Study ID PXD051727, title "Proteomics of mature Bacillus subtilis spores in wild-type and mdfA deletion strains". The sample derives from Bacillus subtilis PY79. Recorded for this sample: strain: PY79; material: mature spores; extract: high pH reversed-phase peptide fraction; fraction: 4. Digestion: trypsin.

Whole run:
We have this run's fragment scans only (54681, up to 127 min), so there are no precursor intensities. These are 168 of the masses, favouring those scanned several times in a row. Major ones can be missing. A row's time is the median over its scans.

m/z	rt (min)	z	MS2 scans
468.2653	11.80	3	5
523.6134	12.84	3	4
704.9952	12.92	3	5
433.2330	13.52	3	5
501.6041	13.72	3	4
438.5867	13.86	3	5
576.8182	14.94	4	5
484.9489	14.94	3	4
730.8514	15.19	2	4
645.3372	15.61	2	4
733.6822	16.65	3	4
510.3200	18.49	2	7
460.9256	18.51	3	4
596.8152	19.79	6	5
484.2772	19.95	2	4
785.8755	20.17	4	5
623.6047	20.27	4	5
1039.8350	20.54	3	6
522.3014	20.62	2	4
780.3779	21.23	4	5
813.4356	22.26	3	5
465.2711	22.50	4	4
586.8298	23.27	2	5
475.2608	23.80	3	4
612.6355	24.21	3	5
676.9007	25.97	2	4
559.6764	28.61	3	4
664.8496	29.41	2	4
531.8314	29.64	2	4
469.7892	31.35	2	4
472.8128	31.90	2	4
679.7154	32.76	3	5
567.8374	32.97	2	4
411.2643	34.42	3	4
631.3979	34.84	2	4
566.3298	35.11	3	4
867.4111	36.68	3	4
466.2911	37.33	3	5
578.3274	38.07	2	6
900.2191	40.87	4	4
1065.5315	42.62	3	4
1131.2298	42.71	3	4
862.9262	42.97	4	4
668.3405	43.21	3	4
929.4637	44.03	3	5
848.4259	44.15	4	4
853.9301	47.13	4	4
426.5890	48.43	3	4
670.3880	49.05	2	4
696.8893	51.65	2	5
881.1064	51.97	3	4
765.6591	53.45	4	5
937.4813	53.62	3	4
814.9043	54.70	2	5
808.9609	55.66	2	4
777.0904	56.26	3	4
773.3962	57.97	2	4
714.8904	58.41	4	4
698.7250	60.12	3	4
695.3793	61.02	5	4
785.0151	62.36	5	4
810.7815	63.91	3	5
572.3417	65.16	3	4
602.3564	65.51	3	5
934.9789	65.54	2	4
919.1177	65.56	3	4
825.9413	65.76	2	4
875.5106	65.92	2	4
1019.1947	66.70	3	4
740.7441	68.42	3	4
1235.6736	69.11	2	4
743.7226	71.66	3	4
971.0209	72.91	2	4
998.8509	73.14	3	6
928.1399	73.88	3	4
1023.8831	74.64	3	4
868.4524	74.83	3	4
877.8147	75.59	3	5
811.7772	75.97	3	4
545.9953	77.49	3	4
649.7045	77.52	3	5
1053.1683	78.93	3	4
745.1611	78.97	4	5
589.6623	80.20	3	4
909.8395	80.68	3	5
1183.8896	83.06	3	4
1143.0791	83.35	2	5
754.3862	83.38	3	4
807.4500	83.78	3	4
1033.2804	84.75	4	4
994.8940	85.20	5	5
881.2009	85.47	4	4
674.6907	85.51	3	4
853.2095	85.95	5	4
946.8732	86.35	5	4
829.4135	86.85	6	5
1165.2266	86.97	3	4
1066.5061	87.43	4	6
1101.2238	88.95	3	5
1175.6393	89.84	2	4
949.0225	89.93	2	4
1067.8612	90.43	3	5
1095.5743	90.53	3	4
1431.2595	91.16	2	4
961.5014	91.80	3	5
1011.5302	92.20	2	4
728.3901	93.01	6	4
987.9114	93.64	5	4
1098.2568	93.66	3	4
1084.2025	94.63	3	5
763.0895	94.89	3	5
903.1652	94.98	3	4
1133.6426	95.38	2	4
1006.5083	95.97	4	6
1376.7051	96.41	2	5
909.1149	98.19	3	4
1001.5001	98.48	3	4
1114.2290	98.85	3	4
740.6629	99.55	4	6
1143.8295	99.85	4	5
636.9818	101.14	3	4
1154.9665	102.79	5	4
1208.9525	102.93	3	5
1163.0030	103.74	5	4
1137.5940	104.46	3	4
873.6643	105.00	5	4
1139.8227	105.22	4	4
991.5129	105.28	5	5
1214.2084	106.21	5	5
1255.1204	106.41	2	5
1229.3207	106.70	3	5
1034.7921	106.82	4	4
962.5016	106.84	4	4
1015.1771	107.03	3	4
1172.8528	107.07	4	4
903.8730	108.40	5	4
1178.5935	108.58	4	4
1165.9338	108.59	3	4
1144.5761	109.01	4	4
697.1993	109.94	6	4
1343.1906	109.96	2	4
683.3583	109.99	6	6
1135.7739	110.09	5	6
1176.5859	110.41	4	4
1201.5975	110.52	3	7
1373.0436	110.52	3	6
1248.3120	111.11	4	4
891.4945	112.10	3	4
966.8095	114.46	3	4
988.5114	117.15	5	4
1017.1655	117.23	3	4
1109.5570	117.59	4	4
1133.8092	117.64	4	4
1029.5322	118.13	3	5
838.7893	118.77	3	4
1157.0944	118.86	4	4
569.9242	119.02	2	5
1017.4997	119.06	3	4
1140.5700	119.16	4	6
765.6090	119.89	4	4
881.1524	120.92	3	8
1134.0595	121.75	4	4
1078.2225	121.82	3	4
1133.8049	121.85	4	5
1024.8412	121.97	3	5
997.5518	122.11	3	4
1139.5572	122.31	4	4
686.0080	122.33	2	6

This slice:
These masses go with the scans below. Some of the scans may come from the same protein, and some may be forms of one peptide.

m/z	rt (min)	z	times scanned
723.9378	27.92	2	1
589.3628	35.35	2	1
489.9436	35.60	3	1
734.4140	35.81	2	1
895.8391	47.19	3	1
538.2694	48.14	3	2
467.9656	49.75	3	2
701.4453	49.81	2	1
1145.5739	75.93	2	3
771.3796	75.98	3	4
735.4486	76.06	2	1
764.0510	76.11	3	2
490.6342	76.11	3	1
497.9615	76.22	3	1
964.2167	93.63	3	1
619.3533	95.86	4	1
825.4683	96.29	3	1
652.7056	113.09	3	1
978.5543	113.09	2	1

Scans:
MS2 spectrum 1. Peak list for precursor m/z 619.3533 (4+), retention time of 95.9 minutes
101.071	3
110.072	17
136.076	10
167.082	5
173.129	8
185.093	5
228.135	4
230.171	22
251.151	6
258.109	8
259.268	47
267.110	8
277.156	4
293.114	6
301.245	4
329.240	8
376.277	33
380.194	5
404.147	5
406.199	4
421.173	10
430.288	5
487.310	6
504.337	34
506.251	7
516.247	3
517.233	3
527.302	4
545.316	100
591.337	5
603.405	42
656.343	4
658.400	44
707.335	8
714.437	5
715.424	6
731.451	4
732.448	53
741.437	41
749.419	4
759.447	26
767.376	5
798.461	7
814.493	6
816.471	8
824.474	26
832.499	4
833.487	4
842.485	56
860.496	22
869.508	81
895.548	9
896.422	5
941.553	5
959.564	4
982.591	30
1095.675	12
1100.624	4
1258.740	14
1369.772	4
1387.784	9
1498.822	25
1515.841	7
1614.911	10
Fragment matches: 101.071 -> immonium Q | 110.072 -> immonium H | 136.076 -> immonium Y | 228.135 -> int(VQ) | 230.171 -> cleaved tag | 251.151 -> int(LH) | 258.109 -> int(QE) | 267.110 -> int(HE) | 277.156 -> int(YL) | 293.114 -> int(EY) | 301.245 -> a(1) | 329.240 -> b(1) | 376.277 -> y(1) | 380.194 -> int(LHE) | 406.199 -> int(EYL) | 421.173 -> int(QEY) | 430.288 -> b(2) | 487.310 -> y(2)-NH3 | 504.337 -> y(2) | 527.302 -> b(3)-H2O | 545.316 -> b(3) | 603.405 -> y(3) | 658.400 -> b(4) | 714.437 -> y(4)-H2O | 715.424 -> y(4)-NH3 | 731.451 -> a(5) | 732.448 -> y(4) | 741.437 -> b(5)-H2O | 749.419 -> y(10)-H2O(2+) | 759.447 -> b(5) | 832.499 -> a(6) | 842.485 -> b(6)-H2O | 860.496 -> b(6) | 869.508 -> y(5) | 941.553 -> b(7)-H2O | 959.564 -> b(7) | 982.591 -> y(6) | 1095.675 -> y(7) | 1258.740 -> y(8) | 1369.772 -> y(9)-H2O | 1387.784 -> y(9) | 1498.822 -> y(10)-NH3 | 1515.841 -> y(10) | 1614.911 -> y(11)
Top hit: (tmt)-VTDLTTVQEYLLHEVQK(tmt)
P(correct): 99%
Protein: DNA-directed RNA polymerase subunit beta' (rpoC, P37871)

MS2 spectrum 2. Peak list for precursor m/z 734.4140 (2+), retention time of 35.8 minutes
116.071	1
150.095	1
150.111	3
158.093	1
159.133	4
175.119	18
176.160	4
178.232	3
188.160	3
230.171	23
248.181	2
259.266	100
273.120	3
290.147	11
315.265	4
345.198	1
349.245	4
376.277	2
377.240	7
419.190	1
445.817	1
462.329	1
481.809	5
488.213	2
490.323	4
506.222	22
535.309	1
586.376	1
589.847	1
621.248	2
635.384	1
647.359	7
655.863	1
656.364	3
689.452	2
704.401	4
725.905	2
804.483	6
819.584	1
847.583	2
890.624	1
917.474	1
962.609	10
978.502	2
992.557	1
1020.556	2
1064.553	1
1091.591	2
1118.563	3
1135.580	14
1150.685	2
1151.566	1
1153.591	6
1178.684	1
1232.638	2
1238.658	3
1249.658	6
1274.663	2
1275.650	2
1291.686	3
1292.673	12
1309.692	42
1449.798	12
Fragment matches: 158.093 -> y(1)-NH3 | 175.119 -> y(1) | 230.171 -> cleaved tag | 273.120 -> y(2)-NH3 | 290.147 -> y(2) | 349.245 -> a(1) | 377.240 -> b(1) | 419.190 -> y(3) | 462.329 -> a(2) | 481.809 -> b(4)(2+) | 488.213 -> y(4)-H2O | 490.323 -> b(2) | 506.222 -> y(4) | 586.376 -> int(LK(tmt)D) | 589.847 -> b(6)(2+) | 621.248 -> y(5) | 647.359 -> b(7)(2+) | 725.905 -> precursor-NH3(2+) | 819.584 -> a(3) | 847.583 -> b(3) | 962.609 -> b(4) | 978.502 -> y(6) | 1091.591 -> y(7) | 1150.685 -> a(6) | 1178.684 -> b(6)
Top hit: (tmt)-FLK(tmt)DSEDR
P(correct): 99%
Protein: Uncharacterized protein YabR (yabR, P37560)

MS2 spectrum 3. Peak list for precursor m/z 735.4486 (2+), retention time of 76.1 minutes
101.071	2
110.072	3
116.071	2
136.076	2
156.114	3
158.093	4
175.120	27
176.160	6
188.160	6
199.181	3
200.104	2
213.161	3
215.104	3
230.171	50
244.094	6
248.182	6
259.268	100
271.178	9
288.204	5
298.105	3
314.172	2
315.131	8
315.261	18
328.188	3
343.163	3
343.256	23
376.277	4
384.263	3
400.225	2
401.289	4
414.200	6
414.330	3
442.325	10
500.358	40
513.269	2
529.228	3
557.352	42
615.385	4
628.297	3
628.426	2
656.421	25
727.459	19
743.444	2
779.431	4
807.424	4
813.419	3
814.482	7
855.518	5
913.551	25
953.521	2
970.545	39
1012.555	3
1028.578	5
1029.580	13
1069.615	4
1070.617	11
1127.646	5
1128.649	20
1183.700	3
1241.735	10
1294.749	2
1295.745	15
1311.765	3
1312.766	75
Fragment matches: 101.071 -> immonium Q | 158.093 -> y(1)-NH3 | 175.120 -> y(1) | 200.104 -> int(AQ) | 213.161 -> int(VI) | 215.104 -> int(VD) | 230.171 -> cleaved tag | 244.094 -> int(QD) | 271.178 -> y(2)-NH3 | 288.204 -> y(2) | 314.172 -> int(VDV) | 315.131 -> int(AQD) | 315.261 -> a(1) | 328.188 -> int(DVI) | 343.163 -> int(QDV) | 343.256 -> b(1) | 384.263 -> y(3)-NH3 | 401.289 -> y(3) | 414.200 -> int(DVAQ) | 414.330 -> a(2) | 442.325 -> b(2) | 500.358 -> y(4) | 557.352 -> b(3) | 615.385 -> y(5) | 628.426 -> a(4) | 656.421 -> b(4) | 727.459 -> b(5) | 743.444 -> y(6) | 814.482 -> y(7) | 855.518 -> b(6) | 913.551 -> y(8) | 953.521 -> b(7)-NH3 | 970.545 -> b(7) | 1028.578 -> y(9) | 1069.615 -> b(8) | 1127.646 -> y(10)
Top hit: (tmt)-LVDVAQDVIIR
P(correct): 99%
Protein: DNA-directed RNA polymerase subunit beta' (rpoC, P37871)

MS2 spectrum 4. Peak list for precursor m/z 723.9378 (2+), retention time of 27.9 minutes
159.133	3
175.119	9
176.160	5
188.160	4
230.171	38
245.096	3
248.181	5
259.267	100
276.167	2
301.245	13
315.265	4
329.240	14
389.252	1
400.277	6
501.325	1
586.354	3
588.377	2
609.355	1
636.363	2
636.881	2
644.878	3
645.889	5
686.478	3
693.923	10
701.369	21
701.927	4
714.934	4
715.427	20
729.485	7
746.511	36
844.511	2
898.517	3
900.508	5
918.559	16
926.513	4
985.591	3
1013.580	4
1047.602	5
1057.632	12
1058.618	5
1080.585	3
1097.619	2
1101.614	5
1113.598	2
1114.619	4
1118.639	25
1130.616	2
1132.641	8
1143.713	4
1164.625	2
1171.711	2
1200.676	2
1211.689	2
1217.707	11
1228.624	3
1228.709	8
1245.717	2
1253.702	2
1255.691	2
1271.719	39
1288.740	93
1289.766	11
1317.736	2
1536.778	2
Fragment matches: 175.119 -> y(1) | 230.171 -> cleaved tag | 276.167 -> y(2) | 301.245 -> a(1) | 329.240 -> b(1) | 389.252 -> y(3) | 400.277 -> b(2) | 501.325 -> a(3) | 586.354 -> b(7)(2+) | 636.881 -> b(8)(2+) | 701.369 -> b(5) | 714.934 -> precursor-H2O(2+) | 715.427 -> precursor-NH3(2+) | 729.485 -> y(4)-NH3 | 746.511 -> y(4) | 844.511 -> y(5)-NH3 | 918.559 -> y(6) | 1047.602 -> y(7) | 1058.618 -> b(6) | 1101.614 -> y(8)-NH3 | 1118.639 -> y(8) | 1143.713 -> a(7) | 1171.711 -> b(7)
Top hit: (tmt)-VAEGDK(tmt)ITR
P(correct): 99%
Protein: DNA-directed RNA polymerase subunit beta' (rpoC, P37871)

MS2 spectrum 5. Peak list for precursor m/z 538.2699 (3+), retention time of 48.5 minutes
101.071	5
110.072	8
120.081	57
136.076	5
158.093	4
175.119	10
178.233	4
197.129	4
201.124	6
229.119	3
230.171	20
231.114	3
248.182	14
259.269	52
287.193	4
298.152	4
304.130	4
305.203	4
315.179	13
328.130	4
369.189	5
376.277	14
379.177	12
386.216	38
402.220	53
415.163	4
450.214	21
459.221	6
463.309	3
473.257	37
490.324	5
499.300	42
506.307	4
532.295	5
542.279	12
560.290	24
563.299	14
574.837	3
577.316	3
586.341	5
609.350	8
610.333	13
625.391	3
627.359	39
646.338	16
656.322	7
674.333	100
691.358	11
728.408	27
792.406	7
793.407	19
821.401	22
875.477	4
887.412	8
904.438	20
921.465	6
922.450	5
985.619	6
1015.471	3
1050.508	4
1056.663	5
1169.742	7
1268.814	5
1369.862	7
Fragment matches: 101.071 -> immonium Q | 120.081 -> immonium F | 158.093 -> y(1)-NH3 | 175.119 -> y(1) | 230.171 -> cleaved tag | 287.193 -> b(1) | 315.179 -> y(3)-CH4SO | 379.177 -> y(3) | 386.216 -> y(4)-CH4SO | 402.220 -> b(2) | 450.214 -> y(4) | 473.257 -> b(3) | 499.300 -> y(5)-CH4SO | 532.295 -> a(4) | 542.279 -> b(4)-H2O | 560.290 -> b(4) | 563.299 -> y(5) | 627.359 -> y(6)-CH4SO | 646.338 -> a(5) | 656.322 -> b(5)-H2O | 674.333 -> b(5) | 691.358 -> y(6) | 728.408 -> y(7)-CH4SO | 792.406 -> y(7) | 793.407 -> a(6) | 821.401 -> b(6) | 875.477 -> y(8)-CH4SO | 904.438 -> b(7)-H2O | 921.465 -> y(8)-H2O | 922.450 -> b(7) | 1050.508 -> b(8)
Top hit: (tmt)-GN(deam)ASNFTQLAGM(ox)R
P(correct): 99%
Protein: DNA-directed RNA polymerase subunit beta' (rpoC, P37871)

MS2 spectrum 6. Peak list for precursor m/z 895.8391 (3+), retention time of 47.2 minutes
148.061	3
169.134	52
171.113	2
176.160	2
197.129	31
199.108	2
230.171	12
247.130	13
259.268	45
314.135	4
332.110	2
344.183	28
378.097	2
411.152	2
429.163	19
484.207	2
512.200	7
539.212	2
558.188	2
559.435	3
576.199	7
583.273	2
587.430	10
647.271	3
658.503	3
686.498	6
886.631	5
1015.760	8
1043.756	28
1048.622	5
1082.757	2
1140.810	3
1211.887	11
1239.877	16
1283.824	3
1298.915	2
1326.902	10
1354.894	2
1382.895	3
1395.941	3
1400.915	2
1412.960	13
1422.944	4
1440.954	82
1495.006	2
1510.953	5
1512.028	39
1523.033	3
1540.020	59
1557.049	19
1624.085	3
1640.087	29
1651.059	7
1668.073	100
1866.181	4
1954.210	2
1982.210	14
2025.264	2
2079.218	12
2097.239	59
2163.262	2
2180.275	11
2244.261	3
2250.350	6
Fragment matches: 148.061 -> y(1) | 169.134 -> int(PV-CO) | 171.113 -> int(PT-CO) | 197.129 -> int(PV) | 199.108 -> int(PT) | 230.171 -> cleaved tag | 247.130 -> y(2) | 314.135 -> int(PTD) | 332.110 -> int(TDD) | 344.183 -> y(3) | 378.097 -> int(DDM(ox)) | 429.163 -> int(PTDD) | 559.435 -> a(1) | 576.199 -> int(PTDDM(ox)) | 587.430 -> b(1) | 658.503 -> a(2) | 686.498 -> b(2) | 1015.760 -> a(3) | 1043.756 -> b(3) | 1048.622 -> b(13)(2+) | 1140.810 -> b(4) | 1211.887 -> a(5) | 1239.877 -> b(5) | 1298.915 -> a(6) | 1326.902 -> b(6) | 1412.960 -> a(7) | 1422.944 -> b(7)-H2O | 1440.954 -> b(7) | 1512.028 -> a(8) | 1540.020 -> b(8) | 1640.087 -> a(9) | 1651.059 -> b(9)-NH3 | 1668.073 -> b(9) | 1866.181 -> b(11) | 2079.218 -> b(13)-NH3
Top hit: (tmt)-K(tmt)VK(tmt)PVSNVQPTDDM(ox)VPVE
P(correct): 99%
Protein: DNA-directed RNA polymerase subunit beta' (rpoC, P37871)

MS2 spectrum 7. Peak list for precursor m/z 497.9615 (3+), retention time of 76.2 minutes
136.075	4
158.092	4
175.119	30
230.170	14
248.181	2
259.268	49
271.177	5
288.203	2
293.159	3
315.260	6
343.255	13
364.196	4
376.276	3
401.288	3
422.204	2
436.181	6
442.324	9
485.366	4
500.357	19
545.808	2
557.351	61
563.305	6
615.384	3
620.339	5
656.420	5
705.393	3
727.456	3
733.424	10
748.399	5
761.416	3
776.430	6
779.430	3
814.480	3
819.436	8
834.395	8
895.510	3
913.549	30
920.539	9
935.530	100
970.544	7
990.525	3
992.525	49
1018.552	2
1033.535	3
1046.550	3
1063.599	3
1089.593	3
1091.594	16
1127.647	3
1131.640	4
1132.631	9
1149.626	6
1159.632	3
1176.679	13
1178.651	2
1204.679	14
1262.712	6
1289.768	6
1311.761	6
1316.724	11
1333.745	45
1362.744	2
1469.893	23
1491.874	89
Against scan 3, the neutral mass is about 21.98 Da heavier. Shared peaks include that scan's b(2), b(3), b(4), b(5), y(1), y(2), y(3) and y(4). Shifted by that mass: that scan's b(7) to 992.525, b(8) to 1091.594, y(8) to 935.530, y(10) to 1149.626.
Fragment matches: 158.092 -> y(1)-NH3 | 175.119 -> y(1) | 230.170 -> cleaved tag | 271.177 -> y(2)-NH3 | 288.203 -> y(2) | 315.260 -> a(1) | 343.255 -> b(1) | 401.288 -> y(3) | 436.181 -> int(VAQD(na)) | 442.324 -> b(2) | 500.357 -> y(4) | 557.351 -> b(3) | 620.339 -> y(5)-NH3 | 656.420 -> b(4) | 727.456 -> b(5) | 748.399 -> y(6)-NH3 | 819.436 -> y(7)-NH3 | 935.530 -> y(8) | 992.525 -> b(7) | 1033.535 -> y(9)-NH3 | 1063.599 -> a(8) | 1091.594 -> b(8) | 1149.626 -> y(10) | 1176.679 -> a(9) | 1204.679 -> b(9) | 1491.874 -> precursor
Top hit: (tmt)-LVDVAQDVIIR and a sodium ion in place of a proton (+21.982 Da), position not fixed by the fragments
P(correct): 90%
Protein: DNA-directed RNA polymerase subunit beta' (rpoC, P37871)

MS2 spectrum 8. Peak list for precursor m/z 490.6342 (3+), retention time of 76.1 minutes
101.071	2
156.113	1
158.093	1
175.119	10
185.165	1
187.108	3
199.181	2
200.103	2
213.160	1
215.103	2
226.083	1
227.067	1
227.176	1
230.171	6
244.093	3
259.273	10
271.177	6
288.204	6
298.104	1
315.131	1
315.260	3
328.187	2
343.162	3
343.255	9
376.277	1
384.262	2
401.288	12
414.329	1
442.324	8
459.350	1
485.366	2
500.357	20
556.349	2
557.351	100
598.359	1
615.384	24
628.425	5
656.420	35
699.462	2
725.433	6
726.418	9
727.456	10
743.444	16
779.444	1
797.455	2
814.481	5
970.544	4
The same neutral mass as scan 3, in a different charge state and at about the same time. The peaks in common include that scan's b(7), y(1), y(2), y(3), y(4), y(5), y(6) and y(7).
Fragment matches: 101.071 -> immonium Q | 158.093 -> y(1)-NH3 | 175.119 -> y(1) | 185.165 -> int(VI-CO) | 187.108 -> int(VD-CO) | 199.181 -> int(II-CO) | 200.103 -> int(AQ) | 213.160 -> int(VI) | 215.103 -> int(VD) | 227.176 -> int(II) | 230.171 -> cleaved tag | 244.093 -> int(QD) | 271.177 -> y(2)-NH3 | 288.204 -> y(2) | 315.131 -> int(AQD) | 315.260 -> a(1) | 328.187 -> int(DVI) | 343.162 -> int(QDV) | 343.255 -> b(1) | 384.262 -> y(3)-NH3 | 401.288 -> y(3) | 414.329 -> a(2) | 442.324 -> b(2) | 500.357 -> y(4) | 557.351 -> b(3) | 598.359 -> y(5)-NH3 | 615.384 -> y(5) | 628.425 -> a(4) | 656.420 -> b(4) | 699.462 -> a(5) | 725.433 -> y(6)-H2O | 726.418 -> y(6)-NH3 | 727.456 -> b(5) | 743.444 -> y(6) | 797.455 -> y(7)-NH3 | 814.481 -> y(7) | 970.544 -> b(7)
Top hit: (tmt)-LVDVAQDVIIR
P(correct): 99%
Protein: DNA-directed RNA polymerase subunit beta' (rpoC, P37871)

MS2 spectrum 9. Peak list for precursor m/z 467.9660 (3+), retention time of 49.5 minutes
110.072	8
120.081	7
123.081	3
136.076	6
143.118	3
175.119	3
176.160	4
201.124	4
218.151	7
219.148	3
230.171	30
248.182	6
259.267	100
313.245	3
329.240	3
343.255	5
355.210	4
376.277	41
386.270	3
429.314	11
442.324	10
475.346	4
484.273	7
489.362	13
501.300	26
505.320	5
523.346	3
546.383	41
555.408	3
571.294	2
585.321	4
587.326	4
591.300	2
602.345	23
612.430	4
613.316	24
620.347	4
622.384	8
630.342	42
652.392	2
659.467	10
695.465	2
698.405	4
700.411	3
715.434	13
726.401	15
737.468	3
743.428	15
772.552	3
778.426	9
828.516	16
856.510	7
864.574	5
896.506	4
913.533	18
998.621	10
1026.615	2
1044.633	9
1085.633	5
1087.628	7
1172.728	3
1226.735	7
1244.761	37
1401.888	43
Fragment matches: 230.171 -> cleaved tag | 376.277 -> y(1) | 386.270 -> b(1) | 484.273 -> b(2)-NH3 | 489.362 -> y(2) | 501.300 -> b(2) | 546.383 -> y(3) | 602.345 -> a(3) | 613.316 -> b(3)-NH3 | 630.342 -> b(3) | 659.467 -> y(4) | 715.434 -> a(4) | 726.401 -> b(4)-NH3 | 743.428 -> b(4) | 772.552 -> y(5) | 828.516 -> a(5) | 856.510 -> b(5) | 896.506 -> b(6)-NH3 | 913.533 -> b(6) | 998.621 -> y(7)-H2O | 1026.615 -> b(7) | 1401.888 -> precursor
Top hit: (tmt)-RDELLGLK(tmt)
P(correct): 99%
Protein: DNA-directed RNA polymerase subunit beta' (rpoC, P37871)

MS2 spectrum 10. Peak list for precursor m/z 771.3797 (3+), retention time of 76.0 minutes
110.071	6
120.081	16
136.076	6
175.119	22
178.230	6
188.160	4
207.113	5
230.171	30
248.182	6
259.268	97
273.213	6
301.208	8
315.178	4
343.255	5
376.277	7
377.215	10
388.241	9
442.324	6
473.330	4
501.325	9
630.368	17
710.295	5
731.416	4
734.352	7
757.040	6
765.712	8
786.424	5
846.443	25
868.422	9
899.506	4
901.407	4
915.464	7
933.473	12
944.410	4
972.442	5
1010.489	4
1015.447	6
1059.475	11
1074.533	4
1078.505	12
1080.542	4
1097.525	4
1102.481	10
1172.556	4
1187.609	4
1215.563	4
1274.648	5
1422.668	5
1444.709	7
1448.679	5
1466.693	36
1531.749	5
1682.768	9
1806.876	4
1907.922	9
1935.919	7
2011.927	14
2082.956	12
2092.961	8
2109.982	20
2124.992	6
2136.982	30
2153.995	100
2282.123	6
Fragment matches: -
Top hit: no confident match

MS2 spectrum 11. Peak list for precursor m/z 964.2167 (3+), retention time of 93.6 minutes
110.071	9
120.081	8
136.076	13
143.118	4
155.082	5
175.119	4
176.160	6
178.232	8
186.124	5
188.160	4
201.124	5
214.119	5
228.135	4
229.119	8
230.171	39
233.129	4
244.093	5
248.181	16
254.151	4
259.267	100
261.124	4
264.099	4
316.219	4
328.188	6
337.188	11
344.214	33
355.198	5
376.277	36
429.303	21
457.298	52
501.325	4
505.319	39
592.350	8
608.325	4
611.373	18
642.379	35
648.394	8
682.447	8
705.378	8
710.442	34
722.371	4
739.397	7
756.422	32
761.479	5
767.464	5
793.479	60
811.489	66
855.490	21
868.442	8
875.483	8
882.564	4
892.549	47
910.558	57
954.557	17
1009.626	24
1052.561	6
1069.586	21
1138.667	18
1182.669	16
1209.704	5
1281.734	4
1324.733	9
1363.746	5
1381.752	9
Fragment matches: -
Top hit: none found

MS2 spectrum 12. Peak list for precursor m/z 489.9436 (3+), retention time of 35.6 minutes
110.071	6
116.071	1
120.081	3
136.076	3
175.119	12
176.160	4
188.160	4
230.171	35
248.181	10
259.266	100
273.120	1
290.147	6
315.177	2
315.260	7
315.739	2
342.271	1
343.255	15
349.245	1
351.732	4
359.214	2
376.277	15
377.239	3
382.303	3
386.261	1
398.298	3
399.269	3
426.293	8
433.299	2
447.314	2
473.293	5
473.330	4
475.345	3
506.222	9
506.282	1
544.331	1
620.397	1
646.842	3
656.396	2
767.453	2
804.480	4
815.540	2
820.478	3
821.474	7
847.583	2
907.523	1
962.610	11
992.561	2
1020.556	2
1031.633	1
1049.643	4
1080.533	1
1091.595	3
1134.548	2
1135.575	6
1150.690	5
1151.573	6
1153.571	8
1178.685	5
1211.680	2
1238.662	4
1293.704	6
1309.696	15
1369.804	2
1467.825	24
The same neutral mass as scan 2, at another charge and at about the same time. Recurring here: scan 2's b(1), b(3), b(4), b(6), y(1), y(2), y(4) and y(7).
Fragment matches: 120.081 -> immonium F | 175.119 -> y(1) | 230.171 -> cleaved tag | 273.120 -> y(2)-NH3 | 290.147 -> y(2) | 349.245 -> a(1) | 377.239 -> b(1) | 473.293 -> b(4)-NH3(2+) | 506.222 -> y(4) | 847.583 -> b(3) | 962.610 -> b(4) | 1031.633 -> b(5)-H2O | 1049.643 -> b(5) | 1091.595 -> y(7) | 1150.690 -> a(6) | 1178.685 -> b(6) | 1293.704 -> b(7) | 1467.825 -> precursor
Top hit: (tmt)-FLK(tmt)DSEDR
P(correct): 99%
Protein: Uncharacterized protein YabR (yabR, P37560)

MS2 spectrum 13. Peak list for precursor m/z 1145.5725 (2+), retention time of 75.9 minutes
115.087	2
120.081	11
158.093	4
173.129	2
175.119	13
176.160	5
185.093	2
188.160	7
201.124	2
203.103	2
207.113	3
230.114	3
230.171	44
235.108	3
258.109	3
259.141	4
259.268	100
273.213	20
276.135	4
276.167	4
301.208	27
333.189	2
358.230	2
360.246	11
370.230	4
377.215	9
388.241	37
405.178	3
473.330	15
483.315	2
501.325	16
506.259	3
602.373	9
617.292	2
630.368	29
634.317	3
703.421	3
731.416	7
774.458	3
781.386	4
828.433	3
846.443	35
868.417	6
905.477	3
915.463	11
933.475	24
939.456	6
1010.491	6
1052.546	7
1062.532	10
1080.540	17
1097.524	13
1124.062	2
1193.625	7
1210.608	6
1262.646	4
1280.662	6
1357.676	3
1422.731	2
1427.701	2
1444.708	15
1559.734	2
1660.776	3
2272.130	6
Fragment matches: 120.081 -> immonium F | 158.093 -> y(1)-NH3 | 173.129 -> int(SL-CO) | 175.119 -> y(1) | 185.093 -> int(TT-H2O) | 201.124 -> int(SL) | 203.103 -> int(TT) | 207.113 -> int(SF-CO) | 230.114 -> int(SAA) | 230.171 -> cleaved tag | 235.108 -> int(SF) | 258.109 -> int(QE) | 259.141 -> y(2)-NH3 | 273.213 -> a(1) | 276.135 -> int(FQ) | 276.167 -> y(2) | 301.208 -> b(1) | 360.246 -> a(2) | 370.230 -> b(2)-H2O | 377.215 -> y(3) | 388.241 -> b(2) | 405.178 -> int(FQE) | 473.330 -> a(3) | 483.315 -> b(3)-H2O | 501.325 -> b(3) | 506.259 -> y(4) | 602.373 -> a(4) | 617.292 -> y(5)-NH3 | 630.368 -> b(4) | 634.317 -> y(5) | 703.421 -> a(5) | 731.416 -> b(5) | 781.386 -> y(6) | 828.433 -> b(6)-H2O | 846.443 -> b(6) | 868.417 -> y(7) | 905.477 -> a(7) | 915.463 -> b(7)-H2O | 933.475 -> b(7) | 939.456 -> y(8) | 1010.491 -> y(9) | 1052.546 -> a(8) | 1062.532 -> b(8)-H2O | 1080.540 -> b(8) | 1097.524 -> y(10) | 1193.625 -> b(9) | 1210.608 -> y(11) | 1262.646 -> b(10)-H2O | 1280.662 -> b(10) | 1357.676 -> y(12) | 1422.731 -> b(12) | 1444.708 -> y(13) | 1559.734 -> y(14) | 1660.776 -> y(15)
Top hit: (tmt)-ASLETDSFLSAASFQETTR
P(correct): 99%
Protein: DNA-directed RNA polymerase subunit beta' (rpoC, P37871)

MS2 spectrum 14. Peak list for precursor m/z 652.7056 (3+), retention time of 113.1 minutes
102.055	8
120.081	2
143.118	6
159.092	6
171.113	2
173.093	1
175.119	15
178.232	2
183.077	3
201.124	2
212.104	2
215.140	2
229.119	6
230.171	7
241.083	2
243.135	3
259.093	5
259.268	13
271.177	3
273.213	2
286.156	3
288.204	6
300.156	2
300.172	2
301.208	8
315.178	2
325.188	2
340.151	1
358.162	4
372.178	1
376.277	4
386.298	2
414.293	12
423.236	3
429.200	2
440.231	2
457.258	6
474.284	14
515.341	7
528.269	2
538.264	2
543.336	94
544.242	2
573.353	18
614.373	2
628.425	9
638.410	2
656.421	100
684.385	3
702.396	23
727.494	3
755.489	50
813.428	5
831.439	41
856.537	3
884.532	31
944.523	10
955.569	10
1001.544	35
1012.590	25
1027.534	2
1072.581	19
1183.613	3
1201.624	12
Fragment matches: 102.055 -> immonium E | 143.118 -> int(GI-CO) | 159.092 -> immonium W | 171.113 -> int(GI) | 175.119 -> y(1) | 201.124 -> int(VE-CO) | 215.140 -> int(LE-CO) | 229.119 -> int(VE) | 230.171 -> cleaved tag | 241.083 -> int(EE-H2O) | 243.135 -> int(LE) | 259.093 -> int(EE) | 271.177 -> y(2)-NH3 | 273.213 -> a(1) | 286.156 -> int(VW) | 288.204 -> y(2) | 300.156 -> int(VEA) | 300.172 -> int(WI) | 301.208 -> b(1) | 340.151 -> int(EEV-H2O) | 358.162 -> int(EEV) | 372.178 -> int(IEE) | 386.298 -> a(2) | 414.293 -> b(2) | 429.200 -> int(GIEE) | 457.258 -> y(3)-NH3 | 474.284 -> y(3) | 515.341 -> a(3) | 543.336 -> b(3) | 544.242 -> int(EEVW) | 573.353 -> y(4) | 628.425 -> a(4) | 638.410 -> b(4)-H2O | 656.421 -> b(4) | 684.385 -> y(5)-H2O | 702.396 -> y(5) | 727.494 -> a(5) | 755.489 -> b(5) | 813.428 -> y(6)-H2O | 831.439 -> y(6) | 856.537 -> a(6) | 884.532 -> b(6) | 944.523 -> y(7) | 955.569 -> b(7) | 1001.544 -> y(8) | 1012.590 -> b(8) | 1072.581 -> y(9) | 1183.613 -> y(10)-H2O | 1201.624 -> y(10)
Top hit: (tmt)-ALEIVEAGIEEVWIR
P(correct): 99%
Protein: DNA-directed RNA polymerase subunit beta' (rpoC, P37871)

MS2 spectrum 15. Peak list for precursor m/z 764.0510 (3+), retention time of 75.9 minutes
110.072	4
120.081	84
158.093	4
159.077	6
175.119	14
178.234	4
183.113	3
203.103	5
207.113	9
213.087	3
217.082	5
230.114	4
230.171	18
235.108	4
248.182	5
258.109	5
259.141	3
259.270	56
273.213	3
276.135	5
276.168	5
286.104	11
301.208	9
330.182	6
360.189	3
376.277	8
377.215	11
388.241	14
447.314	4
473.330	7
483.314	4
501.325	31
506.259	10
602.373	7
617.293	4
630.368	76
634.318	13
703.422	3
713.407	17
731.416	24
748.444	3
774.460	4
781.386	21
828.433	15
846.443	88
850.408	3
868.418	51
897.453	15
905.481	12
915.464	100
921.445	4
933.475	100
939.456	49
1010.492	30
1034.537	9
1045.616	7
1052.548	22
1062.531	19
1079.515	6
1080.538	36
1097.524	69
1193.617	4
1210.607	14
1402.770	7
The same neutral mass as scan 13, at another charge and at about the same time. Shared peaks include scan 13's y(4), y(5), y(6), y(7), y(8), y(9), y(10) and y(11).
Fragment matches: 120.081 -> immonium F | 158.093 -> y(1)-NH3 | 159.077 -> int(SA) | 175.119 -> y(1) | 203.103 -> int(TT) | 207.113 -> int(SF-CO) | 217.082 -> int(TD) | 230.114 -> int(SAA) | 230.171 -> cleaved tag | 235.108 -> int(SF) | 258.109 -> int(QE) | 259.141 -> y(2)-NH3 | 273.213 -> a(1) | 276.135 -> int(FQ) | 276.168 -> y(2) | 301.208 -> b(1) | 360.189 -> y(3)-NH3 | 377.215 -> y(3) | 388.241 -> b(2) | 473.330 -> a(3) | 483.314 -> b(3)-H2O | 501.325 -> b(3) | 506.259 -> y(4) | 602.373 -> a(4) | 617.293 -> y(5)-NH3 | 630.368 -> b(4) | 634.318 -> y(5) | 703.422 -> a(5) | 713.407 -> b(5)-H2O | 731.416 -> b(5) | 781.386 -> y(6) | 828.433 -> b(6)-H2O | 846.443 -> b(6) | 850.408 -> y(7)-H2O | 868.418 -> y(7) | 905.481 -> a(7) | 915.464 -> b(7)-H2O | 921.445 -> y(8)-H2O | 933.475 -> b(7) | 939.456 -> y(8) | 1010.492 -> y(9) | 1052.548 -> a(8) | 1062.531 -> b(8)-H2O | 1079.515 -> y(10)-H2O | 1080.538 -> b(8) | 1097.524 -> y(10) | 1210.607 -> y(11)
Top hit: (tmt)-ASLETDSFLSAASFQETTR
P(correct): 99%
Protein: DNA-directed RNA polymerase subunit beta' (rpoC, P37871)

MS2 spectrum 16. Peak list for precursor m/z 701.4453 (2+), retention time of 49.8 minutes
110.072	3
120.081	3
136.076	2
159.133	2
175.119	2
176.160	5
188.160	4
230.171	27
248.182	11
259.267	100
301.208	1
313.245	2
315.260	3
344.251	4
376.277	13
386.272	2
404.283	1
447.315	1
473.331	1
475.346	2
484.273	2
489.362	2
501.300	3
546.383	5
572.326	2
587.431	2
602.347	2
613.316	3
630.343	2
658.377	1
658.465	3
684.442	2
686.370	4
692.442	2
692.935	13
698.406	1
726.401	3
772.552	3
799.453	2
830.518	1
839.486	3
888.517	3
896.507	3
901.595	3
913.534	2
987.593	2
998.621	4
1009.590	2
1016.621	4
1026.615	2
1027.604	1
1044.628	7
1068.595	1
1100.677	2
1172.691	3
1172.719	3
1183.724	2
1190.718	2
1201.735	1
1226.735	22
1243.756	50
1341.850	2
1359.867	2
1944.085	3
Same neutral mass as scan 9, at another charge and at about the same time. Shared peaks include scan 9's b(2), b(3), b(6), b(7), y(1), y(2), y(3) and y(5).
Fragment matches: 230.171 -> cleaved tag | 376.277 -> y(1) | 386.272 -> b(1) | 484.273 -> b(2)-NH3 | 489.362 -> y(2) | 501.300 -> b(2) | 546.383 -> y(3) | 602.347 -> a(3) | 613.316 -> b(3)-NH3 | 630.343 -> b(3) | 692.442 -> precursor-H2O(2+) | 692.935 -> precursor-NH3(2+) | 726.401 -> b(4)-NH3 | 772.552 -> y(5) | 839.486 -> b(5)-NH3 | 896.507 -> b(6)-NH3 | 901.595 -> y(6) | 913.534 -> b(6) | 998.621 -> y(7)-H2O | 1009.590 -> b(7)-NH3 | 1016.621 -> y(7) | 1026.615 -> b(7)
Top hit: (tmt)-RDELLGLK(tmt)
P(correct): 99%
Protein: DNA-directed RNA polymerase subunit beta' (rpoC, P37871)

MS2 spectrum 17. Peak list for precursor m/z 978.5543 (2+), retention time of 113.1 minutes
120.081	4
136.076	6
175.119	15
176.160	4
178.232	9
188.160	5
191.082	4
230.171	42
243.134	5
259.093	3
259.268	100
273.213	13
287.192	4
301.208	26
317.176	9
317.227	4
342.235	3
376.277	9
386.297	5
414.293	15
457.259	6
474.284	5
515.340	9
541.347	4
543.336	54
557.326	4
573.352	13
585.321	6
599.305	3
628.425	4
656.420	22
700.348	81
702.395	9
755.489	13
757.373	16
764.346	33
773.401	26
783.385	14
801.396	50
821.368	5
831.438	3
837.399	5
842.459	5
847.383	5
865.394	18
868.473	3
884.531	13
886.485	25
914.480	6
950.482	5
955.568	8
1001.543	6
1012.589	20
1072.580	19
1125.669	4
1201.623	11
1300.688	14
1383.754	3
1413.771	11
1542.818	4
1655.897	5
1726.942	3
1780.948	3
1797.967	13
Same neutral mass as scan 14, in a different charge state and at about the same time. Shared peaks include that scan's y(1), y(3), y(4), y(5), y(6), y(8), y(9) and y(10).
Fragment matches: 175.119 -> y(1) | 230.171 -> cleaved tag | 273.213 -> a(1) | 301.208 -> b(1) | 386.297 -> a(2) | 414.293 -> b(2) | 457.259 -> y(3)-NH3 | 474.284 -> y(3) | 515.340 -> a(3) | 543.336 -> b(3) | 573.352 -> y(4) | 628.425 -> a(4) | 656.420 -> b(4) | 702.395 -> y(5) | 755.489 -> b(5) | 831.438 -> y(6) | 884.531 -> b(6) | 955.568 -> b(7) | 1001.543 -> y(8) | 1012.589 -> b(8) | 1072.580 -> y(9) | 1125.669 -> b(9) | 1201.623 -> y(10) | 1300.688 -> y(11) | 1383.754 -> b(11) | 1413.771 -> y(12) | 1542.818 -> y(13) | 1655.897 -> y(14)
Top hit: (tmt)-ALEIVEAGIEEVWIR
P(correct): 99%
Protein: DNA-directed RNA polymerase subunit beta' (rpoC, P37871)

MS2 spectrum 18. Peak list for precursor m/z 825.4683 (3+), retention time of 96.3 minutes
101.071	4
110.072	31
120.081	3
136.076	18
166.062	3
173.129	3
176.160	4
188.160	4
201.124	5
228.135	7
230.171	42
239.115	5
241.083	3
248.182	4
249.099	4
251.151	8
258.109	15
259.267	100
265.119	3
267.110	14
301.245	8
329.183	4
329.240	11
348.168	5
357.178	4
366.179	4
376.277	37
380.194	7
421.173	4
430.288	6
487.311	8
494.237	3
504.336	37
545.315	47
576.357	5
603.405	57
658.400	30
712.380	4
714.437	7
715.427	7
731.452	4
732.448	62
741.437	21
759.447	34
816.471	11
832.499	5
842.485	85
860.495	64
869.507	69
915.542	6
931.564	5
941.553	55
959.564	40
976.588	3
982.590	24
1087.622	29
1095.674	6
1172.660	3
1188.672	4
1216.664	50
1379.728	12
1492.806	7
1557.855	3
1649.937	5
The same neutral mass as scan 1, in a different charge state and at about the same time. The peaks in common include scan 1's b(7), y(1), y(2), y(3), y(4), y(5), y(6) and y(7).
Fragment matches: 101.071 -> immonium Q | 110.072 -> immonium H | 136.076 -> immonium Y | 173.129 -> int(TV-CO) | 201.124 -> int(TV) | 228.135 -> int(VQ) | 230.171 -> cleaved tag | 239.115 -> int(HE-CO) | 249.099 -> int(HE-H2O) | 251.151 -> int(LH) | 258.109 -> int(QE) | 267.110 -> int(HE) | 301.245 -> a(1) | 329.183 -> int(TVQ) | 329.240 -> b(1) | 348.168 -> int(HEV-H2O) | 357.178 -> int(VQE) | 366.179 -> int(HEV) | 376.277 -> y(1) | 380.194 -> int(LHE) | 421.173 -> int(QEY) | 430.288 -> b(2) | 487.311 -> y(2)-NH3 | 494.237 -> int(HEVQ) | 504.336 -> y(2) | 545.315 -> b(3) | 603.405 -> y(3) | 658.400 -> b(4) | 714.437 -> y(4)-H2O | 715.427 -> y(4)-NH3 | 731.452 -> a(5) | 732.448 -> y(4) | 741.437 -> b(5)-H2O | 759.447 -> b(5) | 832.499 -> a(6) | 842.485 -> b(6)-H2O | 860.495 -> b(6) | 869.507 -> y(5) | 931.564 -> a(7) | 941.553 -> b(7)-H2O | 959.564 -> b(7) | 982.590 -> y(6) | 1087.622 -> b(8) | 1095.674 -> y(7) | 1188.672 -> a(9) | 1216.664 -> b(9) | 1379.728 -> b(10) | 1492.806 -> b(11)
Top hit: (tmt)-VTDLTTVQEYLLHEVQK(tmt)
P(correct): 99%
Protein: DNA-directed RNA polymerase subunit beta' (rpoC, P37871)

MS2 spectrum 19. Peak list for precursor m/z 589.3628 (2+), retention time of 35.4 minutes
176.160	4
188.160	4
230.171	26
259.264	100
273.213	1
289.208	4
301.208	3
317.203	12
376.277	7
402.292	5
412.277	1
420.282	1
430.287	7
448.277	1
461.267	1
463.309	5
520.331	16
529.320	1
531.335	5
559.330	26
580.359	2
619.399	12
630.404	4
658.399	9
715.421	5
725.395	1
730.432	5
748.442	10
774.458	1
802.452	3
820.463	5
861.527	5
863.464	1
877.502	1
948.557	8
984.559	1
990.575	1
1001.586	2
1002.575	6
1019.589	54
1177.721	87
Fragment matches: 230.171 -> cleaved tag | 289.208 -> a(1) | 317.203 -> b(1) | 376.277 -> y(1) | 402.292 -> a(2) | 412.277 -> b(2)-H2O | 430.287 -> b(2) | 463.309 -> y(2) | 520.331 -> y(3) | 531.335 -> a(3) | 559.330 -> b(3) | 580.359 -> precursor-H2O(2+) | 619.399 -> y(4) | 630.404 -> a(4) | 658.399 -> b(4) | 715.421 -> b(5) | 730.432 -> y(5)-H2O | 748.442 -> y(5) | 774.458 -> a(6) | 802.452 -> b(6) | 861.527 -> y(6) | 1177.721 -> precursor
Top hit: (tmt)-SIEVGSK(tmt)
P(correct): 99%
Protein: Uncharacterized protein YabR (yabR, P37560)

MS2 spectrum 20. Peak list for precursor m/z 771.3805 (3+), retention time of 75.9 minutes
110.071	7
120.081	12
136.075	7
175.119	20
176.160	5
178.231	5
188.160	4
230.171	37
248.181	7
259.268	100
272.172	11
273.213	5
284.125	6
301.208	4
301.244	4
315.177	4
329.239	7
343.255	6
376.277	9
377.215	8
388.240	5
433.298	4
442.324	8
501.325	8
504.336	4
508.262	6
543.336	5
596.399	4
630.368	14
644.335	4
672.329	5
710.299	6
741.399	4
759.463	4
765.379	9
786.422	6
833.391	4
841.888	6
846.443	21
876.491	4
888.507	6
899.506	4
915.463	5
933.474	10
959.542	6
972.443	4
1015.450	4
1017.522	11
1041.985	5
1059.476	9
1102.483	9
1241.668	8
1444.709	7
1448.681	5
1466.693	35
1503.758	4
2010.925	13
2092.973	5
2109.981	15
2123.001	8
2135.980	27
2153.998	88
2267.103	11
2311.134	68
Fragment matches: -
Top hit: none found

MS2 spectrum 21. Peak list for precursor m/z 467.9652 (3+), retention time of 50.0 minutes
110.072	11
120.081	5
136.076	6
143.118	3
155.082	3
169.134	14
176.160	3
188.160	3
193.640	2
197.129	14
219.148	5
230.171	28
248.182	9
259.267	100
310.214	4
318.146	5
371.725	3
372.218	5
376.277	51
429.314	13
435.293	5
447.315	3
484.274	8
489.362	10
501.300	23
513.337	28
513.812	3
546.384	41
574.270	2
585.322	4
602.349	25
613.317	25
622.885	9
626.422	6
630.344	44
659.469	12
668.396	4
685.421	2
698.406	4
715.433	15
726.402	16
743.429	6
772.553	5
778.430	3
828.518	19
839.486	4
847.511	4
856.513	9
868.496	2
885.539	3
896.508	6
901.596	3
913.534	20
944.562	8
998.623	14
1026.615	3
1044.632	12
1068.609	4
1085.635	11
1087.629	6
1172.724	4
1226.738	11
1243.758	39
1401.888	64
Same neutral mass as scan 16, in a different charge state and at about the same time. The peaks in common include that scan's b(3), b(6), b(7), y(1), y(2), y(3), y(5) and y(6).
Fragment matches: 193.640 -> b(1)(2+) | 230.171 -> cleaved tag | 372.218 -> b(4)(2+) | 376.277 -> y(1) | 484.274 -> b(2)-NH3 | 489.362 -> y(2) | 501.300 -> b(2) | 513.812 -> b(7)(2+) | 546.384 -> y(3) | 602.349 -> a(3) | 613.317 -> b(3)-NH3 | 630.344 -> b(3) | 659.469 -> y(4) | 715.433 -> a(4) | 726.402 -> b(4)-NH3 | 743.429 -> b(4) | 772.553 -> y(5) | 828.518 -> a(5) | 839.486 -> b(5)-NH3 | 856.513 -> b(5) | 885.539 -> a(6) | 896.508 -> b(6)-NH3 | 901.596 -> y(6) | 913.534 -> b(6) | 998.623 -> a(7) | 1026.615 -> b(7) | 1401.888 -> precursor
Top hit: (tmt)-RDELLGLK(tmt)
P(correct): 99%
Protein: DNA-directed RNA polymerase subunit beta' (rpoC, P37871)

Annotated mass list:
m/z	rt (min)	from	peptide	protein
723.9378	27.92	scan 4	(tmt)-VAEGDK(tmt)ITR	rpoC
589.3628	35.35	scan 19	(tmt)-SIEVGSK(tmt)	yabR
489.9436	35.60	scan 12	(tmt)-FLK(tmt)DSEDR	yabR
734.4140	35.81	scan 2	(tmt)-FLK(tmt)DSEDR	yabR
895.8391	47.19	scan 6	(tmt)-K(tmt)VK(tmt)PVSNVQPTDDM(ox)VPVE	rpoC
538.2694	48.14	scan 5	(tmt)-GN(deam)ASNFTQLAGM(ox)R	rpoC
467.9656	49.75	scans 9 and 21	(tmt)-RDELLGLK(tmt)	rpoC
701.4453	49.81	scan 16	(tmt)-RDELLGLK(tmt)	rpoC
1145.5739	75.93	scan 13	(tmt)-ASLETDSFLSAASFQETTR	rpoC
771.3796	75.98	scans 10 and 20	not assigned	-
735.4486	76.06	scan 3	(tmt)-LVDVAQDVIIR	rpoC
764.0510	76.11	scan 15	(tmt)-ASLETDSFLSAASFQETTR	rpoC
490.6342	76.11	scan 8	(tmt)-LVDVAQDVIIR	rpoC
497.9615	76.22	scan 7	(tmt)-LVDVAQDVIIR, carrying a sodium ion in place of a proton (+21.982 Da) at an undetermined site	rpoC
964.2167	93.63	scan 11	not assigned	-
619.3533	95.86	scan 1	(tmt)-VTDLTTVQEYLLHEVQK(tmt)	rpoC
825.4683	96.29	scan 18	(tmt)-VTDLTTVQEYLLHEVQK(tmt)	rpoC
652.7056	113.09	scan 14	(tmt)-ALEIVEAGIEEVWIR	rpoC
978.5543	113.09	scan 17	(tmt)-ALEIVEAGIEEVWIR	rpoC

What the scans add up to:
- Scans 1, 3, 4, 5, 6, 7, 8, 9, 13, 14, 15, 16, 17, 18 and 21: 8 peptides of DNA-directed RNA polymerase subunit beta' (rpoC, P37871). These scans cover residues 736-748, 804-814, 873-887, 1012-1020, 1037-1053, 1126-1144, 1155-1162 and 1182-1199 of its 1199 residues.
- Scans 2, 12 and 19: 2 peptides of Uncharacterized protein YabR (yabR, P37560). These scans cover residues 2-8 and 101-108 of its 128 residues.